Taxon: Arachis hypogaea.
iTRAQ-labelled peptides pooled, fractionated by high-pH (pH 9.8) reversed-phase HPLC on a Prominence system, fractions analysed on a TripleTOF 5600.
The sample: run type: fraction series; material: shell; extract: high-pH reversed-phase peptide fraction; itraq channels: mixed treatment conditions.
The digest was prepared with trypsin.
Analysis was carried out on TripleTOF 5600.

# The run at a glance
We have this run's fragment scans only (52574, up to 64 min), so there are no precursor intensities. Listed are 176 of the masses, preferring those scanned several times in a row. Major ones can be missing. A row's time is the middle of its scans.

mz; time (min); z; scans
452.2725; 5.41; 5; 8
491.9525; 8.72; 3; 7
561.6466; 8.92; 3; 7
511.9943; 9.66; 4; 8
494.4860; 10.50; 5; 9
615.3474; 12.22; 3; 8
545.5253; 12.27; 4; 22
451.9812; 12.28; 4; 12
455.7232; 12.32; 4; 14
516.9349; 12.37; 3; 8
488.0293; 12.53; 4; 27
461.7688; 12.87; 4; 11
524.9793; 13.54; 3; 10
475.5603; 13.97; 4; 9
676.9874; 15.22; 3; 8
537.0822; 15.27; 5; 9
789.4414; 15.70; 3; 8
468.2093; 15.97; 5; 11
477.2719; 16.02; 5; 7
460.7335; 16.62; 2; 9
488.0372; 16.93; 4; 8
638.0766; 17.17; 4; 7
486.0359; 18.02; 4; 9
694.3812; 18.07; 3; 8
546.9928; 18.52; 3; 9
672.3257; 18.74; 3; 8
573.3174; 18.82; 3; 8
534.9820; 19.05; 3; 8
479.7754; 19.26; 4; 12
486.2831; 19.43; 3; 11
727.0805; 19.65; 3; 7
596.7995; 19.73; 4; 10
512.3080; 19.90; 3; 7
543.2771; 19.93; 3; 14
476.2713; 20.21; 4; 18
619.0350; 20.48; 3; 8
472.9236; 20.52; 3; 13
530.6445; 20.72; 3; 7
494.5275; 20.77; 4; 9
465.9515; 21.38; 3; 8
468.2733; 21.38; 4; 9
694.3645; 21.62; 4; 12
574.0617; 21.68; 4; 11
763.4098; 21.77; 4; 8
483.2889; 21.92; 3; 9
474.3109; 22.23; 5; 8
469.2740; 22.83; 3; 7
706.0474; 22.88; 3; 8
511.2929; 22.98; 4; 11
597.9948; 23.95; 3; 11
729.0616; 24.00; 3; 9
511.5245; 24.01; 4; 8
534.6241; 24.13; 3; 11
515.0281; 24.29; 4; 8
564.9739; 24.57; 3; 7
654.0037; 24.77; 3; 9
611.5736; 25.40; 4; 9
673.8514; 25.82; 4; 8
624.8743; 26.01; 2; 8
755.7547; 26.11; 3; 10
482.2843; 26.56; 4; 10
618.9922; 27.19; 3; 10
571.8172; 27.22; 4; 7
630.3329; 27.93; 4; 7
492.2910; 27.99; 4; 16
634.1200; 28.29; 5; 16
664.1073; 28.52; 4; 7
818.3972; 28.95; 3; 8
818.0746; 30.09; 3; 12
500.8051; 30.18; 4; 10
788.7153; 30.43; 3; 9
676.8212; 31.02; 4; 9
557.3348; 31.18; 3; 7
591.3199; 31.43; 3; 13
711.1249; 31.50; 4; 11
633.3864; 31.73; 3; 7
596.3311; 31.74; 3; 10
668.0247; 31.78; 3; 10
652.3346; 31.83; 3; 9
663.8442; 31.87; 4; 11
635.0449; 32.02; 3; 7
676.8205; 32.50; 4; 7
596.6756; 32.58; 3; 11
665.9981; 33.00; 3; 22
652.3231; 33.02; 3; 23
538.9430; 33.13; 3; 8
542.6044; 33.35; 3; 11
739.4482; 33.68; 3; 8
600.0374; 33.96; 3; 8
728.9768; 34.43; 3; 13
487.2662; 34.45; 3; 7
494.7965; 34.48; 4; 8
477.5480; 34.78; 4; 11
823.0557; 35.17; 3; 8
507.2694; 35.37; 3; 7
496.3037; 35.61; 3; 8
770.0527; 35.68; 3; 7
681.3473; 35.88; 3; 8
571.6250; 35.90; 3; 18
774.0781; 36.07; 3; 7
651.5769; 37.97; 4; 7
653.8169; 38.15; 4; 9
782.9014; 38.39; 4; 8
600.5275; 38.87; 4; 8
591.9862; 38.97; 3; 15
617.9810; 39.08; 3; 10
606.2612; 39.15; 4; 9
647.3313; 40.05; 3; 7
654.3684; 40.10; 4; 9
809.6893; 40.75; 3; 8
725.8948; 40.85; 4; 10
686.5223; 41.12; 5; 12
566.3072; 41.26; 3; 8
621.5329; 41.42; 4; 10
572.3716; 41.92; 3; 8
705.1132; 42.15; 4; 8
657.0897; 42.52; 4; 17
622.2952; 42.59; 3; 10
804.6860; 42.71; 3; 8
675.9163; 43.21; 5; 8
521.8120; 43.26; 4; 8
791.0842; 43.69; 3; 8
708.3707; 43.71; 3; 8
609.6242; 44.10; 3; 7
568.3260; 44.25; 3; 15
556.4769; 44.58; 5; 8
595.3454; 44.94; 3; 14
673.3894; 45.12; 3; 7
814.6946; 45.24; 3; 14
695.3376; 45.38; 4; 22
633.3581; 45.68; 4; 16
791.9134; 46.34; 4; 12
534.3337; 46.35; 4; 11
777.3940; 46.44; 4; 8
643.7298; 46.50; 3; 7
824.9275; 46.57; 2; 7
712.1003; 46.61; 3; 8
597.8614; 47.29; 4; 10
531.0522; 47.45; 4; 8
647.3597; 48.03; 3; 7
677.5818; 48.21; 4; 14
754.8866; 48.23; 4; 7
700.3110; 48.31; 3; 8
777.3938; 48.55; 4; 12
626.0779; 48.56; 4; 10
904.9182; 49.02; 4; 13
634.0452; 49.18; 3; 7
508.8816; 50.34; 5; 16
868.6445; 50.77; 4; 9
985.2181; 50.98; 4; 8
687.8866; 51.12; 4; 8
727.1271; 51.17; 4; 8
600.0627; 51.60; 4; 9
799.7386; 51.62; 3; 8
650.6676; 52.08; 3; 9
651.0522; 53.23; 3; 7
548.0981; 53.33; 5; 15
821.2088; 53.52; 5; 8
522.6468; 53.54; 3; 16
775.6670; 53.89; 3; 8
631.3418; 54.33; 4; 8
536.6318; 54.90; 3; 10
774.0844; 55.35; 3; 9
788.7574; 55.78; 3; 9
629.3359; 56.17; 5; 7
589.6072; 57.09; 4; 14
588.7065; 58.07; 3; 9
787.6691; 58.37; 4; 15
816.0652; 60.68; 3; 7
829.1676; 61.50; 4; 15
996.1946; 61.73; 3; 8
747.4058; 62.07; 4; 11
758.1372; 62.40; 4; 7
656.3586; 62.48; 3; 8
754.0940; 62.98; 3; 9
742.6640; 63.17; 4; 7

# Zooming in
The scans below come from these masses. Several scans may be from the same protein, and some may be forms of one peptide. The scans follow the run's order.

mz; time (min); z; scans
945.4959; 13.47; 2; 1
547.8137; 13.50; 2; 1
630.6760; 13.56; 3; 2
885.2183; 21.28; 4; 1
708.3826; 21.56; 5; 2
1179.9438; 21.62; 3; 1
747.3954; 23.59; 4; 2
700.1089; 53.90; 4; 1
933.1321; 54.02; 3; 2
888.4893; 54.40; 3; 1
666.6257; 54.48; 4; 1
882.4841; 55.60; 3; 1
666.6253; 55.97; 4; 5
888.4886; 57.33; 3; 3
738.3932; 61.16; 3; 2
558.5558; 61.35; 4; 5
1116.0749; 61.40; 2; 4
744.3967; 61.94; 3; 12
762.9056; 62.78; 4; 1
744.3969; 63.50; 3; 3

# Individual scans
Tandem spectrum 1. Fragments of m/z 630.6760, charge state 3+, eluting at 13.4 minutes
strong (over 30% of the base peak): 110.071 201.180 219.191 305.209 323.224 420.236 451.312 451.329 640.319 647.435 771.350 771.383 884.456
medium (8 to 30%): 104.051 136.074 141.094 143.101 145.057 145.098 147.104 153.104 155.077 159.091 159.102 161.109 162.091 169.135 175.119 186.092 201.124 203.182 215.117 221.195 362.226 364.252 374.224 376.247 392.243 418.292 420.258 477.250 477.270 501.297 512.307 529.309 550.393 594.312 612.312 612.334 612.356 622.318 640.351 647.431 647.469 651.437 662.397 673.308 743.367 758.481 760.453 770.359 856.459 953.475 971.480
Best hit: (itraq8)-DGYMISSGQPVK(itraq8)
Confidence: 99%
From: 40S ribosomal protein S3 (Ahy_A01g001693, A0A0A6ZDX8)
Ions assigned:
640.319	b3
451.312	y1
647.435	y3
771.350	b4
420.236	b1
305.209	cleaved tag
884.456	b5
136.074	Imm-Y
612.334	a3
953.475	b6-H2O
743.367	a4
550.393	y2
104.051	Imm-M
392.243	a1
477.270	b2
758.481	y4-NH3
622.318	b3-H2O
971.480	b6

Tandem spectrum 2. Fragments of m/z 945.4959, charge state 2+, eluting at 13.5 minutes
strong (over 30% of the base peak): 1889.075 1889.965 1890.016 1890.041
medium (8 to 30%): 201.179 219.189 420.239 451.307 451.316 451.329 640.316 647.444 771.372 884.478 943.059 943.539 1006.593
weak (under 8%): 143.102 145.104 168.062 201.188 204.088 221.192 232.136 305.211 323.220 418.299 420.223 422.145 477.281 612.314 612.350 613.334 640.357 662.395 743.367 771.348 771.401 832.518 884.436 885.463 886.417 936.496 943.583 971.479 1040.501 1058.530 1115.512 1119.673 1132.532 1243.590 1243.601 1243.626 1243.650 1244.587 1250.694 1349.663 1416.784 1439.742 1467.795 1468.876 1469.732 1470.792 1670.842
Same neutral mass as scan 1, in a different charge state and at about the same time. Shared peaks include that scan's b1, b3, b5, b6, y1 and y3.
Best hit: (itraq8)-DGYMISSGQPVK(itraq8)
Confidence: 99%
From: 40S ribosomal protein S3 (Ahy_A01g001693, A0A0A6ZDX8)
Ions assigned:
1890.016	prec
647.444	y3
420.239	b1
1006.593	y7
451.316	y1
640.316	b3
771.372	b4
884.436	b5
305.211	cleaved tag
971.479	b6
832.518	y5
1439.742	b11
936.496	prec-H2O++
1040.501	b7-H2O
1058.530	b7
1119.673	y8
743.367	a4
1243.590	b9
1470.792	y11
1250.694	y9

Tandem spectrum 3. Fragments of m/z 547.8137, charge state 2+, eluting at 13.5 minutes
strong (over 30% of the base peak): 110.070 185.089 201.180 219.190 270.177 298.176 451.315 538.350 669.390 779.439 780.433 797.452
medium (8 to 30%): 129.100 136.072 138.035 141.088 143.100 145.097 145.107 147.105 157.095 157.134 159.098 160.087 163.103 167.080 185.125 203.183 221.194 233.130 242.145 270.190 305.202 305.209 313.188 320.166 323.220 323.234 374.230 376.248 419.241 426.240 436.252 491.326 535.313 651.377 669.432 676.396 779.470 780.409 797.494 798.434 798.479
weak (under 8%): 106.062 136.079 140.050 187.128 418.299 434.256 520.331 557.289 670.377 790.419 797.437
Best hit: (ac)-AAIQMSK(itraq8)
Confidence: 99%
From: 40S ribosomal protein S3 (Ahy_A01g001693, A0A0A6ZDX8)
Ions assigned:
538.350	y2
669.390	y3
451.315	y1
298.176	b3
797.452	y4
270.177	a3
780.433	y4-NH3
185.089	b2
779.439	y4-H2O
167.080	b2-H2O
426.240	b4
313.188	int. AIQ
651.377	y3-H2O
157.095	a2
520.331	y2-H2O

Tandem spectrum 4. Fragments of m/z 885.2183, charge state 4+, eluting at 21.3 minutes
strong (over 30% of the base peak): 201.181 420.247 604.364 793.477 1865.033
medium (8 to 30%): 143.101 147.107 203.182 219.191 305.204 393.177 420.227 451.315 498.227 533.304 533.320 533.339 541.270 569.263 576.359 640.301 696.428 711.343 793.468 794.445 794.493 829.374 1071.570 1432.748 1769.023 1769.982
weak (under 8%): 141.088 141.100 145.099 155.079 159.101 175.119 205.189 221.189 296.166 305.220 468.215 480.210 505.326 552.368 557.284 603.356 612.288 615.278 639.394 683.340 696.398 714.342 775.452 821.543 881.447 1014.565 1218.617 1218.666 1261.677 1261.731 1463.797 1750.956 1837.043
Best hit: (itraq8)-DLAPPSEGFVDK(itraq8)PPTSDAAAAVPGSTK(itraq8)
Confidence: 90%
From: Eukaryotic translation initiation factor 3 subunit G (Ahy_A02g006011, A0A445E903)
Ions assigned:
604.364	b3
1865.033	b12
420.247	b1
451.315	y1
569.263	int. PPTSDA
793.468	y5
533.320	b2
696.428	y4
1071.570	b8
576.359	a3
1432.748	b11
639.394	y3
1837.043	a12
505.326	a2
552.368	y2
1218.617	b9
615.278	int. PPSEGF
775.452	y5-H2O

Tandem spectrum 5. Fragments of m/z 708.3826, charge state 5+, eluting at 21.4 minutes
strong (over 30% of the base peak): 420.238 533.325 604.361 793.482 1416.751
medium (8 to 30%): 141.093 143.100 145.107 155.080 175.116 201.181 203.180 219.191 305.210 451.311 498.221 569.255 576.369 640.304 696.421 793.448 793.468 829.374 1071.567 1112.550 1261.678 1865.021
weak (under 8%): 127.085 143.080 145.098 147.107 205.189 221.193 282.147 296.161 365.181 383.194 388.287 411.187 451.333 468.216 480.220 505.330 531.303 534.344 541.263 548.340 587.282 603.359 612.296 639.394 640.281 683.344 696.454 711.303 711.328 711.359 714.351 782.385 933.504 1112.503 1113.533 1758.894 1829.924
Same neutral mass as scan 4, in a different charge state and at about the same time. Recurring here: that scan's b2, b3, b8, b12, y1, y3, y4 and y5.
Best hit: (itraq8)-DLAPPSEGFVDK(itraq8)PPTSDAAAAVPGSTK(itraq8)
Confidence: 90%
From: Eukaryotic translation initiation factor 3 subunit G (Ahy_A02g006011, A0A445E903)
Ions assigned:
604.361	b3
420.238	b1
533.325	b2
498.221	int. PPTSD
451.311	y1
696.421	y4
569.255	int. PPTSDA
793.468	y5
305.210	cleaved tag
1865.021	b12
576.369	a3
1071.567	b8
505.330	a2
639.394	y3
296.161	int. PPT
383.194	int. PPTS
411.187	int. PPSE

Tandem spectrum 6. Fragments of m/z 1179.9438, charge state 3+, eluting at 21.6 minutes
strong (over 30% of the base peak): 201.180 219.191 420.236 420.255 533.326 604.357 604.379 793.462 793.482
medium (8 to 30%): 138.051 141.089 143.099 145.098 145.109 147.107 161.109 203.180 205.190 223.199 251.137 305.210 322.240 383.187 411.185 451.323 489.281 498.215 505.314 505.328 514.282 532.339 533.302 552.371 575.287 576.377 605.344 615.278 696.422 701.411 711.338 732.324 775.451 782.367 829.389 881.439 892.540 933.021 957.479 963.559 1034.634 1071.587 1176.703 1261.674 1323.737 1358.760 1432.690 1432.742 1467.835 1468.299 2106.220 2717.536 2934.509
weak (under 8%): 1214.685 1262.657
The same neutral mass as scan 4, at another charge and at about the same time. Recurring here: that scan's b1, b2, b3, b11, y1, y2, y4 and y5.
Best hit: (itraq8)-DLAPPSEGFVDK(itraq8)PPTSDAAAAVPGSTK(itraq8)
Confidence: 99%
From: Eukaryotic translation initiation factor 3 subunit G (Ahy_A02g006011, A0A445E903)
Ions assigned:
604.357	b3
420.236	b1
793.462	y5
533.326	b2
2106.220	y16
451.323	y1
1176.703	y10
892.540	y6
576.377	a3
2934.509	y24
701.411	b4
1432.742	b11
1071.587	b15-H2O++
615.278	int. PPSEGF
933.021	b12++
696.422	y4
552.371	y2
1034.634	y8
963.559	y7
505.328	a2
775.451	y5-H2O

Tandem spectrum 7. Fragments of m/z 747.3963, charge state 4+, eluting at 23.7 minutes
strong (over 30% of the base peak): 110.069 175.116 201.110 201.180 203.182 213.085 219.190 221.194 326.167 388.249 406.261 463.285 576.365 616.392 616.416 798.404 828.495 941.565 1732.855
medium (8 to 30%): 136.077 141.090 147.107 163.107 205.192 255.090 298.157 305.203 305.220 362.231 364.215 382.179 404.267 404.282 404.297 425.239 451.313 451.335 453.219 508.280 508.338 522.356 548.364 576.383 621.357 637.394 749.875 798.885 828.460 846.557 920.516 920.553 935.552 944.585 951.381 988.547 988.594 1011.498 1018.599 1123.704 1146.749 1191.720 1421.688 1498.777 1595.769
Best hit: (itraq8)-TPLPDIVTIHPPK(itraq8)EEEEYN(deam)R
Confidence: 85%
From: 40S ribosomal protein S3 (Ahy_A01g001693, A0A0A6ZDX8)
Ions assigned:
406.261	b1
110.069	Imm-H
798.404	y10++
175.116	y1
616.392	b3
941.565	b6
1732.855	y11
136.077	Imm-Y
749.875	y9++
425.239	int. PDIV
828.460	b5
1595.769	y10
951.381	y7-H2O

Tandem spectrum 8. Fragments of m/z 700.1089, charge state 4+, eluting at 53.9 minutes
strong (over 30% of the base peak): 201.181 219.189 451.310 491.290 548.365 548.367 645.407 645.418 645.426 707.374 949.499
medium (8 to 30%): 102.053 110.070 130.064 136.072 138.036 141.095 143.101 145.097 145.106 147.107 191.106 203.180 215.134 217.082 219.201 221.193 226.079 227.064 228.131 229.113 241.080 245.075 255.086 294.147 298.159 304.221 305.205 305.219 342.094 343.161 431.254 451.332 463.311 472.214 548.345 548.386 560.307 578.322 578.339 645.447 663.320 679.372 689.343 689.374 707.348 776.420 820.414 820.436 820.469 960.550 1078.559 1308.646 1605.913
Best hit: (itraq8)-WSELEEDDENLDFLLPPK(itraq8)
Confidence: 90%
From: Eukaryotic translation initiation factor 3 subunit G (Ahy_A02g006011, A0A445E903)
Ions assigned:
451.310	y1
707.374	b3
645.426	y3
491.290	b1
548.367	y2
949.499	b5
560.307	b2-H2O
689.343	b3-H2O
820.436	b4
102.053	Imm-E
578.322	b2
679.372	a3
343.161	int. NLD

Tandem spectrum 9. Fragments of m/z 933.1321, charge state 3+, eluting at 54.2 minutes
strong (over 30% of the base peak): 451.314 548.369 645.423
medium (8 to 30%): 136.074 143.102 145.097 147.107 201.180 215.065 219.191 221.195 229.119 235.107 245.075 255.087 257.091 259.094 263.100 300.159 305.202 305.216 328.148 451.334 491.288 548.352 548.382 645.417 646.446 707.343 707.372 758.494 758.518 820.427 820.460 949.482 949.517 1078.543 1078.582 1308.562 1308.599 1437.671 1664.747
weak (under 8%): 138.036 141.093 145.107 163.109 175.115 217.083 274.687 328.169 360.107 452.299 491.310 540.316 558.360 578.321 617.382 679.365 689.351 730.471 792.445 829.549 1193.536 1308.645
The same neutral mass as scan 8, in a different charge state and at about the same time. Recurring here: that scan's b1, b2, b3, b5, y1, y2 and y3.
Best hit: (itraq8)-WSELEEDDENLDFLLPPK(itraq8)
Confidence: 99%
From: Eukaryotic translation initiation factor 3 subunit G (Ahy_A02g006011, A0A445E903)
Ions assigned:
645.423	y3
451.314	y1
548.369	y2
491.288	b1
707.372	b3
820.460	b4
949.482	b5
1078.543	b6
1664.747	b11
1308.599	b8
758.518	y4
274.687	y2++
578.321	b2
679.365	a3
689.351	b3-H2O

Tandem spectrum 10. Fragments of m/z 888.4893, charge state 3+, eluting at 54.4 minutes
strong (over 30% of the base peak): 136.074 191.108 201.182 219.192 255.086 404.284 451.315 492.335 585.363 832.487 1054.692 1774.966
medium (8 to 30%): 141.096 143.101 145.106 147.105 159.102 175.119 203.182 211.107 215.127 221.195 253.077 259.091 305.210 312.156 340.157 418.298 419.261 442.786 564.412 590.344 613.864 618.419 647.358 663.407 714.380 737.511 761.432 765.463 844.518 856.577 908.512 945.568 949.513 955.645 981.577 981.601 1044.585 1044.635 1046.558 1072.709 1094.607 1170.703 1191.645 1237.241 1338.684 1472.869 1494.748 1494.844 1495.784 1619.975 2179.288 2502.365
Best hit: (itraq8)-K(itraq8)FVADGVFFAELNEVLTR
Confidence: 99%
From: 40S ribosomal protein S3 (Ahy_A01g001693, A0A0A6ZDX8)
Ions assigned:
585.363	b5++
492.335	b3++
1054.692	b4
663.407	b7++
737.511	b1
175.119	y1
1191.645	y10
1472.869	b8
955.645	a3
1044.585	y9
442.786	b2++
613.864	b6++
856.577	a2
1338.684	y11
714.380	y6-NH3

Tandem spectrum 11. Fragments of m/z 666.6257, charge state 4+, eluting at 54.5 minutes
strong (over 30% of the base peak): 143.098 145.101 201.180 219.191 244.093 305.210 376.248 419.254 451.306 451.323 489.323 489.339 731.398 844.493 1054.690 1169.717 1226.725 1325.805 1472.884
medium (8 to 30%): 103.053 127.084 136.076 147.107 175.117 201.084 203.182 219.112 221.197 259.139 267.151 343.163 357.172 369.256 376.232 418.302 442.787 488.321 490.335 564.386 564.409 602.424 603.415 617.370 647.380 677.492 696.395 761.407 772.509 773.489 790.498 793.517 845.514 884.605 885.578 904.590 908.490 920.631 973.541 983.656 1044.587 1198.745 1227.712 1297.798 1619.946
Same neutral mass as scan 10, in a different charge state and at about the same time. Shared peaks include that scan's b2++, b4, b8, y1 and y9.
Best hit: (itraq8)-K(itraq8)FVADGVFFAELNEVLTR
Confidence: 99%
From: 40S ribosomal protein S3 (Ahy_A01g001693, A0A0A6ZDX8)
Ions assigned:
731.398	y6
1226.725	b6
1169.717	b5
1472.884	b8
244.093	int. ADG
1325.805	b7
844.493	y7
1054.690	b4
983.656	b3
175.117	y1
617.370	y5
488.321	y4
1619.946	b9
973.541	y8
259.139	y2-NH3
442.787	b2++
1198.745	a6
369.256	b1++
1044.587	y9
343.163	int. NEV

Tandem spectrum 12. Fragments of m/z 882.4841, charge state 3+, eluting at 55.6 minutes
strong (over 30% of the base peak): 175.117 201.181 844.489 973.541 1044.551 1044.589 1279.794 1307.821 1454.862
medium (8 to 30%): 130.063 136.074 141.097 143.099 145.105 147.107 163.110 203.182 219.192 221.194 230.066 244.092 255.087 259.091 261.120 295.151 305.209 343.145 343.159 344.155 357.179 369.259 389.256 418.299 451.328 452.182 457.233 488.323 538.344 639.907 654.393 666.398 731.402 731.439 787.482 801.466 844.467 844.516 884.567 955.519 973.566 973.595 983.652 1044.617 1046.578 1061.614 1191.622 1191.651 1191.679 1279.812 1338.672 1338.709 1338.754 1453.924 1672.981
Relative to scan 10, the neutral mass is about 18.02 Da lighter. The peaks in common include scan 10's y1, y10 and y11. Moved by the same mass, divided by the ion's charge: that scan's b7++ to 654.393, b8 to 1454.862.
Best hit: (itraq8)-K(itraq8)FVAD(-h2o)GVFFAELNEVLTR
Confidence: 85%
From: 40S ribosomal protein S3 (Ahy_A01g001693, A0A0A6ZDX8)
Ions assigned:
1454.862	b8
1044.551	y9
844.489	y7
973.541	y8
175.117	y1
1191.651	y10
983.652	b3
731.402	y6
884.567	b2
488.323	y4
369.259	b1++
654.393	b7++
1338.709	y11
1191.679	b6-NH3
1672.981	b10
801.466	b9++
343.159	int. NEV
955.519	y8-H2O
357.179	int. ELN
389.256	y3

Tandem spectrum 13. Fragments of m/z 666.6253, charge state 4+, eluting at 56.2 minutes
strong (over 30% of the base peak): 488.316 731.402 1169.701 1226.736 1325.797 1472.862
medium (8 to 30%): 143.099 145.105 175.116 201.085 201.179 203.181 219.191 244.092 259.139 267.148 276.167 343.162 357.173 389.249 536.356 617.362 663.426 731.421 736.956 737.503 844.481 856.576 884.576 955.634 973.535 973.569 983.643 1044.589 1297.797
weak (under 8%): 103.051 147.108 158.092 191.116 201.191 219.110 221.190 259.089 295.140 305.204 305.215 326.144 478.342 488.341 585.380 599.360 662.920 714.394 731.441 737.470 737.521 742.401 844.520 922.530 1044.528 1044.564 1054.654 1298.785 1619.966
Same precursor as scan 11, but 2 min later. The peaks in common include that scan's b9, y1, y4, y5, y6, y7, y8 and y9.
Best hit: (itraq8)-K(itraq8)FVADGVFFAELNEVLTR
Confidence: 99%
From: 40S ribosomal protein S3 (Ahy_A01g001693, A0A0A6ZDX8)
Ions assigned:
1226.736	b6
1325.797	b7
1169.701	b5
731.402	y6
488.316	y4
1472.862	b8
1297.797	a7
844.481	y7
389.249	y3
884.576	b2
617.362	y5
175.116	y1
244.092	int. NE
983.643	b3
343.162	int. NEV
973.535	y8
856.576	a2
259.139	y2-NH3
276.167	y2
267.148	int. FF-CO
201.085	int. AE
357.173	int. ELN
219.110	int. FA
1044.564	y9
1619.966	b9
158.092	y1-NH3
295.140	int. FF
191.116	int. FA-CO
599.360	y5-H2O
737.521	b1

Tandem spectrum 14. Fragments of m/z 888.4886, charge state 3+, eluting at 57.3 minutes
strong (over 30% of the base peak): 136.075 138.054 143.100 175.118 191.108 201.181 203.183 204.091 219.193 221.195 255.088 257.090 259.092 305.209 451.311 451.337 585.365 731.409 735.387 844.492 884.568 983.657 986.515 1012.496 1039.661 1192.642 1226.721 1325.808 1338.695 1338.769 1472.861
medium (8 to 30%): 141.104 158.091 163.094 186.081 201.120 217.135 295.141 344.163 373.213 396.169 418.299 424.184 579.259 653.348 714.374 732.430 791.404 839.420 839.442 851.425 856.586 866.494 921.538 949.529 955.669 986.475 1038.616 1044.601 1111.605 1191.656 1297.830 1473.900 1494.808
Same precursor as scan 10, but 3 min later. The peaks in common include that scan's b5++, b8, y1, y10 and y11.
Best hit: (itraq8)-K(itraq8)FVADGVFFAELNEVLTR
Confidence: 99%
From: 40S ribosomal protein S3 (Ahy_A01g001693, A0A0A6ZDX8)
Ions assigned:
1226.721	b6
585.365	b5++
175.118	y1
1338.695	y11
1325.808	b7
1472.861	b8
884.568	b2
983.657	b3
844.492	y7
731.409	y6
955.669	a3
158.091	y1-NH3
856.586	a2
1191.656	y10
1494.808	y13
714.374	y6-NH3

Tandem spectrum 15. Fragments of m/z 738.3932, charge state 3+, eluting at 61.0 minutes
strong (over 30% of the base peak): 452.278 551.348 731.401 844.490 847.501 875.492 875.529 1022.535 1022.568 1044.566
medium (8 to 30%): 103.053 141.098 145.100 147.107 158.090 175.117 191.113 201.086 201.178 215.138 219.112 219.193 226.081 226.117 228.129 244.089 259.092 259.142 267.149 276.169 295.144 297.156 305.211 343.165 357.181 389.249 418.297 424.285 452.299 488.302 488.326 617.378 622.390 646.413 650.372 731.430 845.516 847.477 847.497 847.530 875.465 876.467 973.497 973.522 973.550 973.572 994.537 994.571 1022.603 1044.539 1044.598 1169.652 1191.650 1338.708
Against scan 12, this peptide measures about 432.27 Da lighter. The peaks in common include that scan's y3, y4, y6, y7, y8, y9, y10 and y11. Shifted by that mass: that scan's b8 to 1022.568 (b7 here).
Best hit: (itraq8)-FVAD(-h2o)GVFFAELNEVLTR
Confidence: 85%
From: 40S ribosomal protein S3 (Ahy_A01g001693, A0A0A6ZDX8)
Ions assigned:
875.492	b6
1022.568	b7
452.278	b1
731.401	y6
551.348	b2
844.490	y7
1044.566	y9
175.117	y1
389.249	y3
488.326	y4
973.522	y8
622.390	b3
994.571	a7
267.149	int. FF-CO
1191.650	y10
276.169	y2
219.112	int. FA
424.285	a1
847.497	a6
201.086	int. AE
305.211	cleaved tag
226.081	int. AD(-h2o)G
158.090	y1-NH3
1169.652	b8
295.144	int. FF
1338.708	y11
259.142	y2-NH3
215.138	int. LT

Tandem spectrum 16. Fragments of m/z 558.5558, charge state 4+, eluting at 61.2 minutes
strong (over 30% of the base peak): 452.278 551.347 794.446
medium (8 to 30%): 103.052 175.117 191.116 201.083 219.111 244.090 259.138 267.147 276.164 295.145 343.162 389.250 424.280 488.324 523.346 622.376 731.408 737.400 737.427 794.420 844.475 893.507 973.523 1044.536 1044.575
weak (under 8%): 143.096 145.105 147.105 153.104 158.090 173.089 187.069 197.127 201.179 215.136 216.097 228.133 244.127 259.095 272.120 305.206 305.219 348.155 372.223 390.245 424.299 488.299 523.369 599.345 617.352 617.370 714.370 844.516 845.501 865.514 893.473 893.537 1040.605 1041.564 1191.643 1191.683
Against scan 15, this peptide measures about 18.04 Da heavier. Recurring here: that scan's y2, y3, y4, y6, y7, y8, y9 and y10.
Best hit: (itraq8)-FVADGVFFAELNEVLTR
Confidence: 99%
From: 40S ribosomal protein S3 (Ahy_A01g001693, A0A0A6ZDX8)
Ions assigned:
452.278	b1
551.347	b2
794.446	b5
389.250	y3
488.324	y4
731.408	y6
267.147	int. FF-CO
1044.575	y9
175.117	y1
424.280	a1
244.090	int. NE
893.507	b6
259.138	y2-NH3
844.475	y7
276.164	y2
343.162	int. NEV
295.145	int. FF
219.111	int. FA
737.400	b4
622.376	b3
191.116	int. FA-CO
523.346	a2
973.523	y8
372.223	y3-NH3
617.370	y5
187.069	int. AD
158.090	y1-NH3
228.133	int. LN
348.155	int. FAE
714.370	y6-NH3
599.345	y5-H2O
216.097	int. NE-CO
1191.643	y10

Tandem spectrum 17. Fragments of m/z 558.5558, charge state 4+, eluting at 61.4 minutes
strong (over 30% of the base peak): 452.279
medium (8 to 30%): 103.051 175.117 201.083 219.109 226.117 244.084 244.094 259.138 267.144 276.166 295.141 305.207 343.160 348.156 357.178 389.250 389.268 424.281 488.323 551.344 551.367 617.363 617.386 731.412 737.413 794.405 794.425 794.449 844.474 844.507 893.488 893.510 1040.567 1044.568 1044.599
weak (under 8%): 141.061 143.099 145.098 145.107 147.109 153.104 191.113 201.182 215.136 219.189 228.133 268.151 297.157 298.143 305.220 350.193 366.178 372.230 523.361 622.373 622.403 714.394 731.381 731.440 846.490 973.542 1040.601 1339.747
The same precursor as scan 16 and at about the same time. Shared peaks include that scan's y2, y3, y4, y5, y6, y7, y8 and y9.
Best hit: (itraq8)-FVADGVFFAELNEVLTR
Confidence: 99%
From: 40S ribosomal protein S3 (Ahy_A01g001693, A0A0A6ZDX8)
Ions assigned:
452.279	b1
389.250	y3
551.344	b2
794.425	b5
488.323	y4
175.117	y1
424.281	a1
731.412	y6
893.510	b6
259.138	y2-NH3
276.166	y2
737.413	b4
244.094	int. NE
617.363	y5
1044.568	y9
343.160	int. NEV
348.156	int. FAE
844.474	y7
357.178	int. ELN
1040.567	b7
973.542	y8
228.133	int. LN
372.230	y3-NH3
523.361	a2

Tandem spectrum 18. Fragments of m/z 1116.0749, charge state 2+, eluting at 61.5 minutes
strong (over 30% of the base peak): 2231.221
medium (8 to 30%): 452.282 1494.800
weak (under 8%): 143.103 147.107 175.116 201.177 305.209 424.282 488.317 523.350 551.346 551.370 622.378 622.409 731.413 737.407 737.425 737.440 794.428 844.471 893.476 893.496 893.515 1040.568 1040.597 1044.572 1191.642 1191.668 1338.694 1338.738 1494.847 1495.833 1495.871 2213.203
The same neutral mass as scan 16, at another charge and at about the same time. Shared peaks include scan 16's b5, b6, y1, y4, y6, y7, y9 and y10.
Best hit: (itraq8)-FVADGVFFAELNEVLTR
Confidence: 99%
From: 40S ribosomal protein S3 (Ahy_A01g001693, A0A0A6ZDX8)
Ions assigned:
452.282	b1
1494.800	y13
737.407	b4
551.346	b2
622.378	b3
1044.572	y9
1191.642	y10
424.282	a1
794.428	b5
305.209	cleaved tag
1338.694	y11
488.317	y4
175.116	y1
523.350	a2
893.496	b6
844.471	y7
1040.568	b7
731.413	y6

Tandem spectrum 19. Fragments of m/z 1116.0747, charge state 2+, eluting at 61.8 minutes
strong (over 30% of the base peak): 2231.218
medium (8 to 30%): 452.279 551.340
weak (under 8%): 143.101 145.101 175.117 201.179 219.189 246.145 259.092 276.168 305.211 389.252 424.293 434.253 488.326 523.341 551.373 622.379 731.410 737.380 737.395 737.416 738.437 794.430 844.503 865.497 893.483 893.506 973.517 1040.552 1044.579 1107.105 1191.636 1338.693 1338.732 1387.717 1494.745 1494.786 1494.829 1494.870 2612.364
Same precursor as scan 18 and at about the same time. Recurring here: that scan's b7, y1, y4, y6, y9, y10, y11 and y13.
Best hit: (itraq8)-FVADGVFFAELNEVLTR
Confidence: 99%
From: 40S ribosomal protein S3 (Ahy_A01g001693, A0A0A6ZDX8)
Ions assigned:
452.279	b1
551.340	b2
1494.786	y13
737.416	b4
1338.693	y11
794.430	b5
622.379	b3
844.503	y7
893.506	b6
424.293	a1
175.117	y1
488.326	y4
1040.552	b7
1191.636	y10
1107.105	prec-H2O++
731.410	y6
305.211	cleaved tag
1387.717	b10
389.252	y3
1044.579	y9
973.517	y8
276.168	y2

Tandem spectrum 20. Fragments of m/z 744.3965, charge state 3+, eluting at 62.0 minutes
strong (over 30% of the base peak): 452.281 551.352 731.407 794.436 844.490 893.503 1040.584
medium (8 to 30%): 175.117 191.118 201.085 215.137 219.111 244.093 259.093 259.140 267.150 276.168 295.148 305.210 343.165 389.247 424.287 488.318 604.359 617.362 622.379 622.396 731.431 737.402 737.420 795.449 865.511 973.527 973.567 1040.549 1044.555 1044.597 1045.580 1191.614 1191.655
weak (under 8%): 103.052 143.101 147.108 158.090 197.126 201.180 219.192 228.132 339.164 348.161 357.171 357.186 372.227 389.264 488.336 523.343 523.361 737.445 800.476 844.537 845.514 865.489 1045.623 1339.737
The same neutral mass as scan 16, in a different charge state. Recurring here: that scan's y3, y4, y5, y6, y7, y8, y9 and y10.
Best hit: (itraq8)-FVADGVFFAELNEVLTR
Confidence: 99%
From: 40S ribosomal protein S3 (Ahy_A01g001693, A0A0A6ZDX8)
Ions assigned:
893.503	b6
794.436	b5
452.281	b1
551.352	b2
1040.584	b7
731.407	y6
844.490	y7
175.117	y1
488.318	y4
737.420	b4
973.527	y8
244.093	int. NE
865.511	a6
1191.655	y10
1044.555	y9
276.168	y2
389.247	y3
305.210	cleaved tag
424.287	a1
617.362	y5
259.140	y2-NH3
219.111	int. FA
191.118	int. FA-CO
215.137	int. LT
622.379	b3
372.227	y3-NH3
523.361	a2
158.090	y1-NH3

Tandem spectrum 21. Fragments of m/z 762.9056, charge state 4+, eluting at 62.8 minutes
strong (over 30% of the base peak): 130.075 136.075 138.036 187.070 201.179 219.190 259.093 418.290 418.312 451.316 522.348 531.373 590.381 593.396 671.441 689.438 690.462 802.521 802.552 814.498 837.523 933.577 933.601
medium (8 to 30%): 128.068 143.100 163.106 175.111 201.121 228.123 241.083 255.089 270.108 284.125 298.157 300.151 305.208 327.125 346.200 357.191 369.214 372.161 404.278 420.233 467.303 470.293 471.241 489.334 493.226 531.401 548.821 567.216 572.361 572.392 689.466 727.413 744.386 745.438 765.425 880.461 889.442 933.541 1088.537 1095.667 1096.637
Best hit: (itraq8)-IATVLMYLSDVEEGGETVFPAAK(itraq8)
Confidence: 99%
From: procollagen-proline 4-dioxygenase (Ahy_A01g003917, A0A445EU70)
Ions assigned:
451.316	y1
418.290	b1
136.075	Imm-Y
933.577	b6
671.441	b4-H2O
689.438	b4
837.523	y5
590.381	b3
802.521	b5
522.348	y2
593.396	y3
572.361	b3-H2O
1096.637	b7
489.334	b2

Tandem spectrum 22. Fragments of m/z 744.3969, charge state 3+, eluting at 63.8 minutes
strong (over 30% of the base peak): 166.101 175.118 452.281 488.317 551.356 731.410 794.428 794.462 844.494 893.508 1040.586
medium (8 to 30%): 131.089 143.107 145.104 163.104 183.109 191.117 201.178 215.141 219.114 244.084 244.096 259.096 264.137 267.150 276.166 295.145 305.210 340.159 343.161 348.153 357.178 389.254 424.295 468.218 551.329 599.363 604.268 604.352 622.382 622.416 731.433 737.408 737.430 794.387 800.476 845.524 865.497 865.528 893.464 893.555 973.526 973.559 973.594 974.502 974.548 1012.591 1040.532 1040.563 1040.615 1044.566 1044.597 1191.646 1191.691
The same precursor as scan 20, but 2 min later. Shared peaks include scan 20's y2, y3, y4, y6, y7, y8, y9 and y10.
Best hit: (itraq8)-FVADGVFFAELNEVLTR
Confidence: 99%
From: 40S ribosomal protein S3 (Ahy_A01g001693, A0A0A6ZDX8)
Ions assigned:
893.508	b6
794.428	b5
452.281	b1
844.494	y7
731.410	y6
175.118	y1
551.356	b2
488.317	y4
1044.566	y9
1191.646	y10
1040.563	b7
267.150	int. FF-CO
276.166	y2
357.178	int. ELN
737.408	b4
295.145	int. FF
343.161	int. NEV
973.526	y8
389.254	y3
348.153	int. FAE
219.114	int. FA
622.382	b3
191.117	int. FA-CO
305.210	cleaved tag

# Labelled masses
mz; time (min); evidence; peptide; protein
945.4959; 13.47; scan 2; (itraq8)-DGYMISSGQPVK(itraq8); 40S ribosomal protein S3 (A0A0A6ZDX8)
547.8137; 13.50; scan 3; (ac)-AAIQMSK(itraq8); 40S ribosomal protein S3 (A0A0A6ZDX8)
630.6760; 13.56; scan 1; (itraq8)-DGYMISSGQPVK(itraq8); 40S ribosomal protein S3 (A0A0A6ZDX8)
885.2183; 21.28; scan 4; (itraq8)-DLAPPSEGFVDK(itraq8)PPTSDAAAAVPGSTK(itraq8); Eukaryotic translation initiation factor 3 subunit G (A0A445E903)
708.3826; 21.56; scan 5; (itraq8)-DLAPPSEGFVDK(itraq8)PPTSDAAAAVPGSTK(itraq8); Eukaryotic translation initiation factor 3 subunit G (A0A445E903)
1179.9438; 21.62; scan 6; (itraq8)-DLAPPSEGFVDK(itraq8)PPTSDAAAAVPGSTK(itraq8); Eukaryotic translation initiation factor 3 subunit G (A0A445E903)
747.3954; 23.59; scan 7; (itraq8)-TPLPDIVTIHPPK(itraq8)EEEEYN(deam)R; 40S ribosomal protein S3 (A0A0A6ZDX8)
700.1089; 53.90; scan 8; (itraq8)-WSELEEDDENLDFLLPPK(itraq8); Eukaryotic translation initiation factor 3 subunit G (A0A445E903)
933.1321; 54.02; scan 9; (itraq8)-WSELEEDDENLDFLLPPK(itraq8); Eukaryotic translation initiation factor 3 subunit G (A0A445E903)
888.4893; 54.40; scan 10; (itraq8)-K(itraq8)FVADGVFFAELNEVLTR; 40S ribosomal protein S3 (A0A0A6ZDX8)
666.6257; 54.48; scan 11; (itraq8)-K(itraq8)FVADGVFFAELNEVLTR; 40S ribosomal protein S3 (A0A0A6ZDX8)
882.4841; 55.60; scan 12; (itraq8)-K(itraq8)FVAD(-h2o)GVFFAELNEVLTR; 40S ribosomal protein S3 (A0A0A6ZDX8)
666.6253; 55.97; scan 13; (itraq8)-K(itraq8)FVADGVFFAELNEVLTR; 40S ribosomal protein S3 (A0A0A6ZDX8)
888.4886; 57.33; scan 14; (itraq8)-K(itraq8)FVADGVFFAELNEVLTR; 40S ribosomal protein S3 (A0A0A6ZDX8)
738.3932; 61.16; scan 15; (itraq8)-FVAD(-h2o)GVFFAELNEVLTR; 40S ribosomal protein S3 (A0A0A6ZDX8)
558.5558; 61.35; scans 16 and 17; (itraq8)-FVADGVFFAELNEVLTR; 40S ribosomal protein S3 (A0A0A6ZDX8)
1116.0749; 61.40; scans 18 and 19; (itraq8)-FVADGVFFAELNEVLTR; 40S ribosomal protein S3 (A0A0A6ZDX8)
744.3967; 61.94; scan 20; (itraq8)-FVADGVFFAELNEVLTR; 40S ribosomal protein S3 (A0A0A6ZDX8)
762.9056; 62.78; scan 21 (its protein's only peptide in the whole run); (itraq8)-IATVLMYLSDVEEGGETVFPAAK(itraq8); procollagen-proline 4-dioxygenase (A0A445EU70) (rests on one peptide)
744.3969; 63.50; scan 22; (itraq8)-FVADGVFFAELNEVLTR; 40S ribosomal protein S3 (A0A0A6ZDX8)

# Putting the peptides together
- Scans 1, 2, 3, 7, 10, 11, 12, 13, 14, 15, 16, 17, 18, 19, 20 and 22: 5 peptides of 40S ribosomal protein S3 (Ahy_A01g001693, A0A0A6ZDX8). These scans cover residues 2-8, 11-28, 155-166 and 203-222 of its 244 residues.
- Scans 4, 5, 6, 8 and 9: 2 peptides of Eukaryotic translation initiation factor 3 subunit G (Ahy_A02g006011, A0A445E903). These scans cover residues 8-25 and 151-177 of its 284 residues.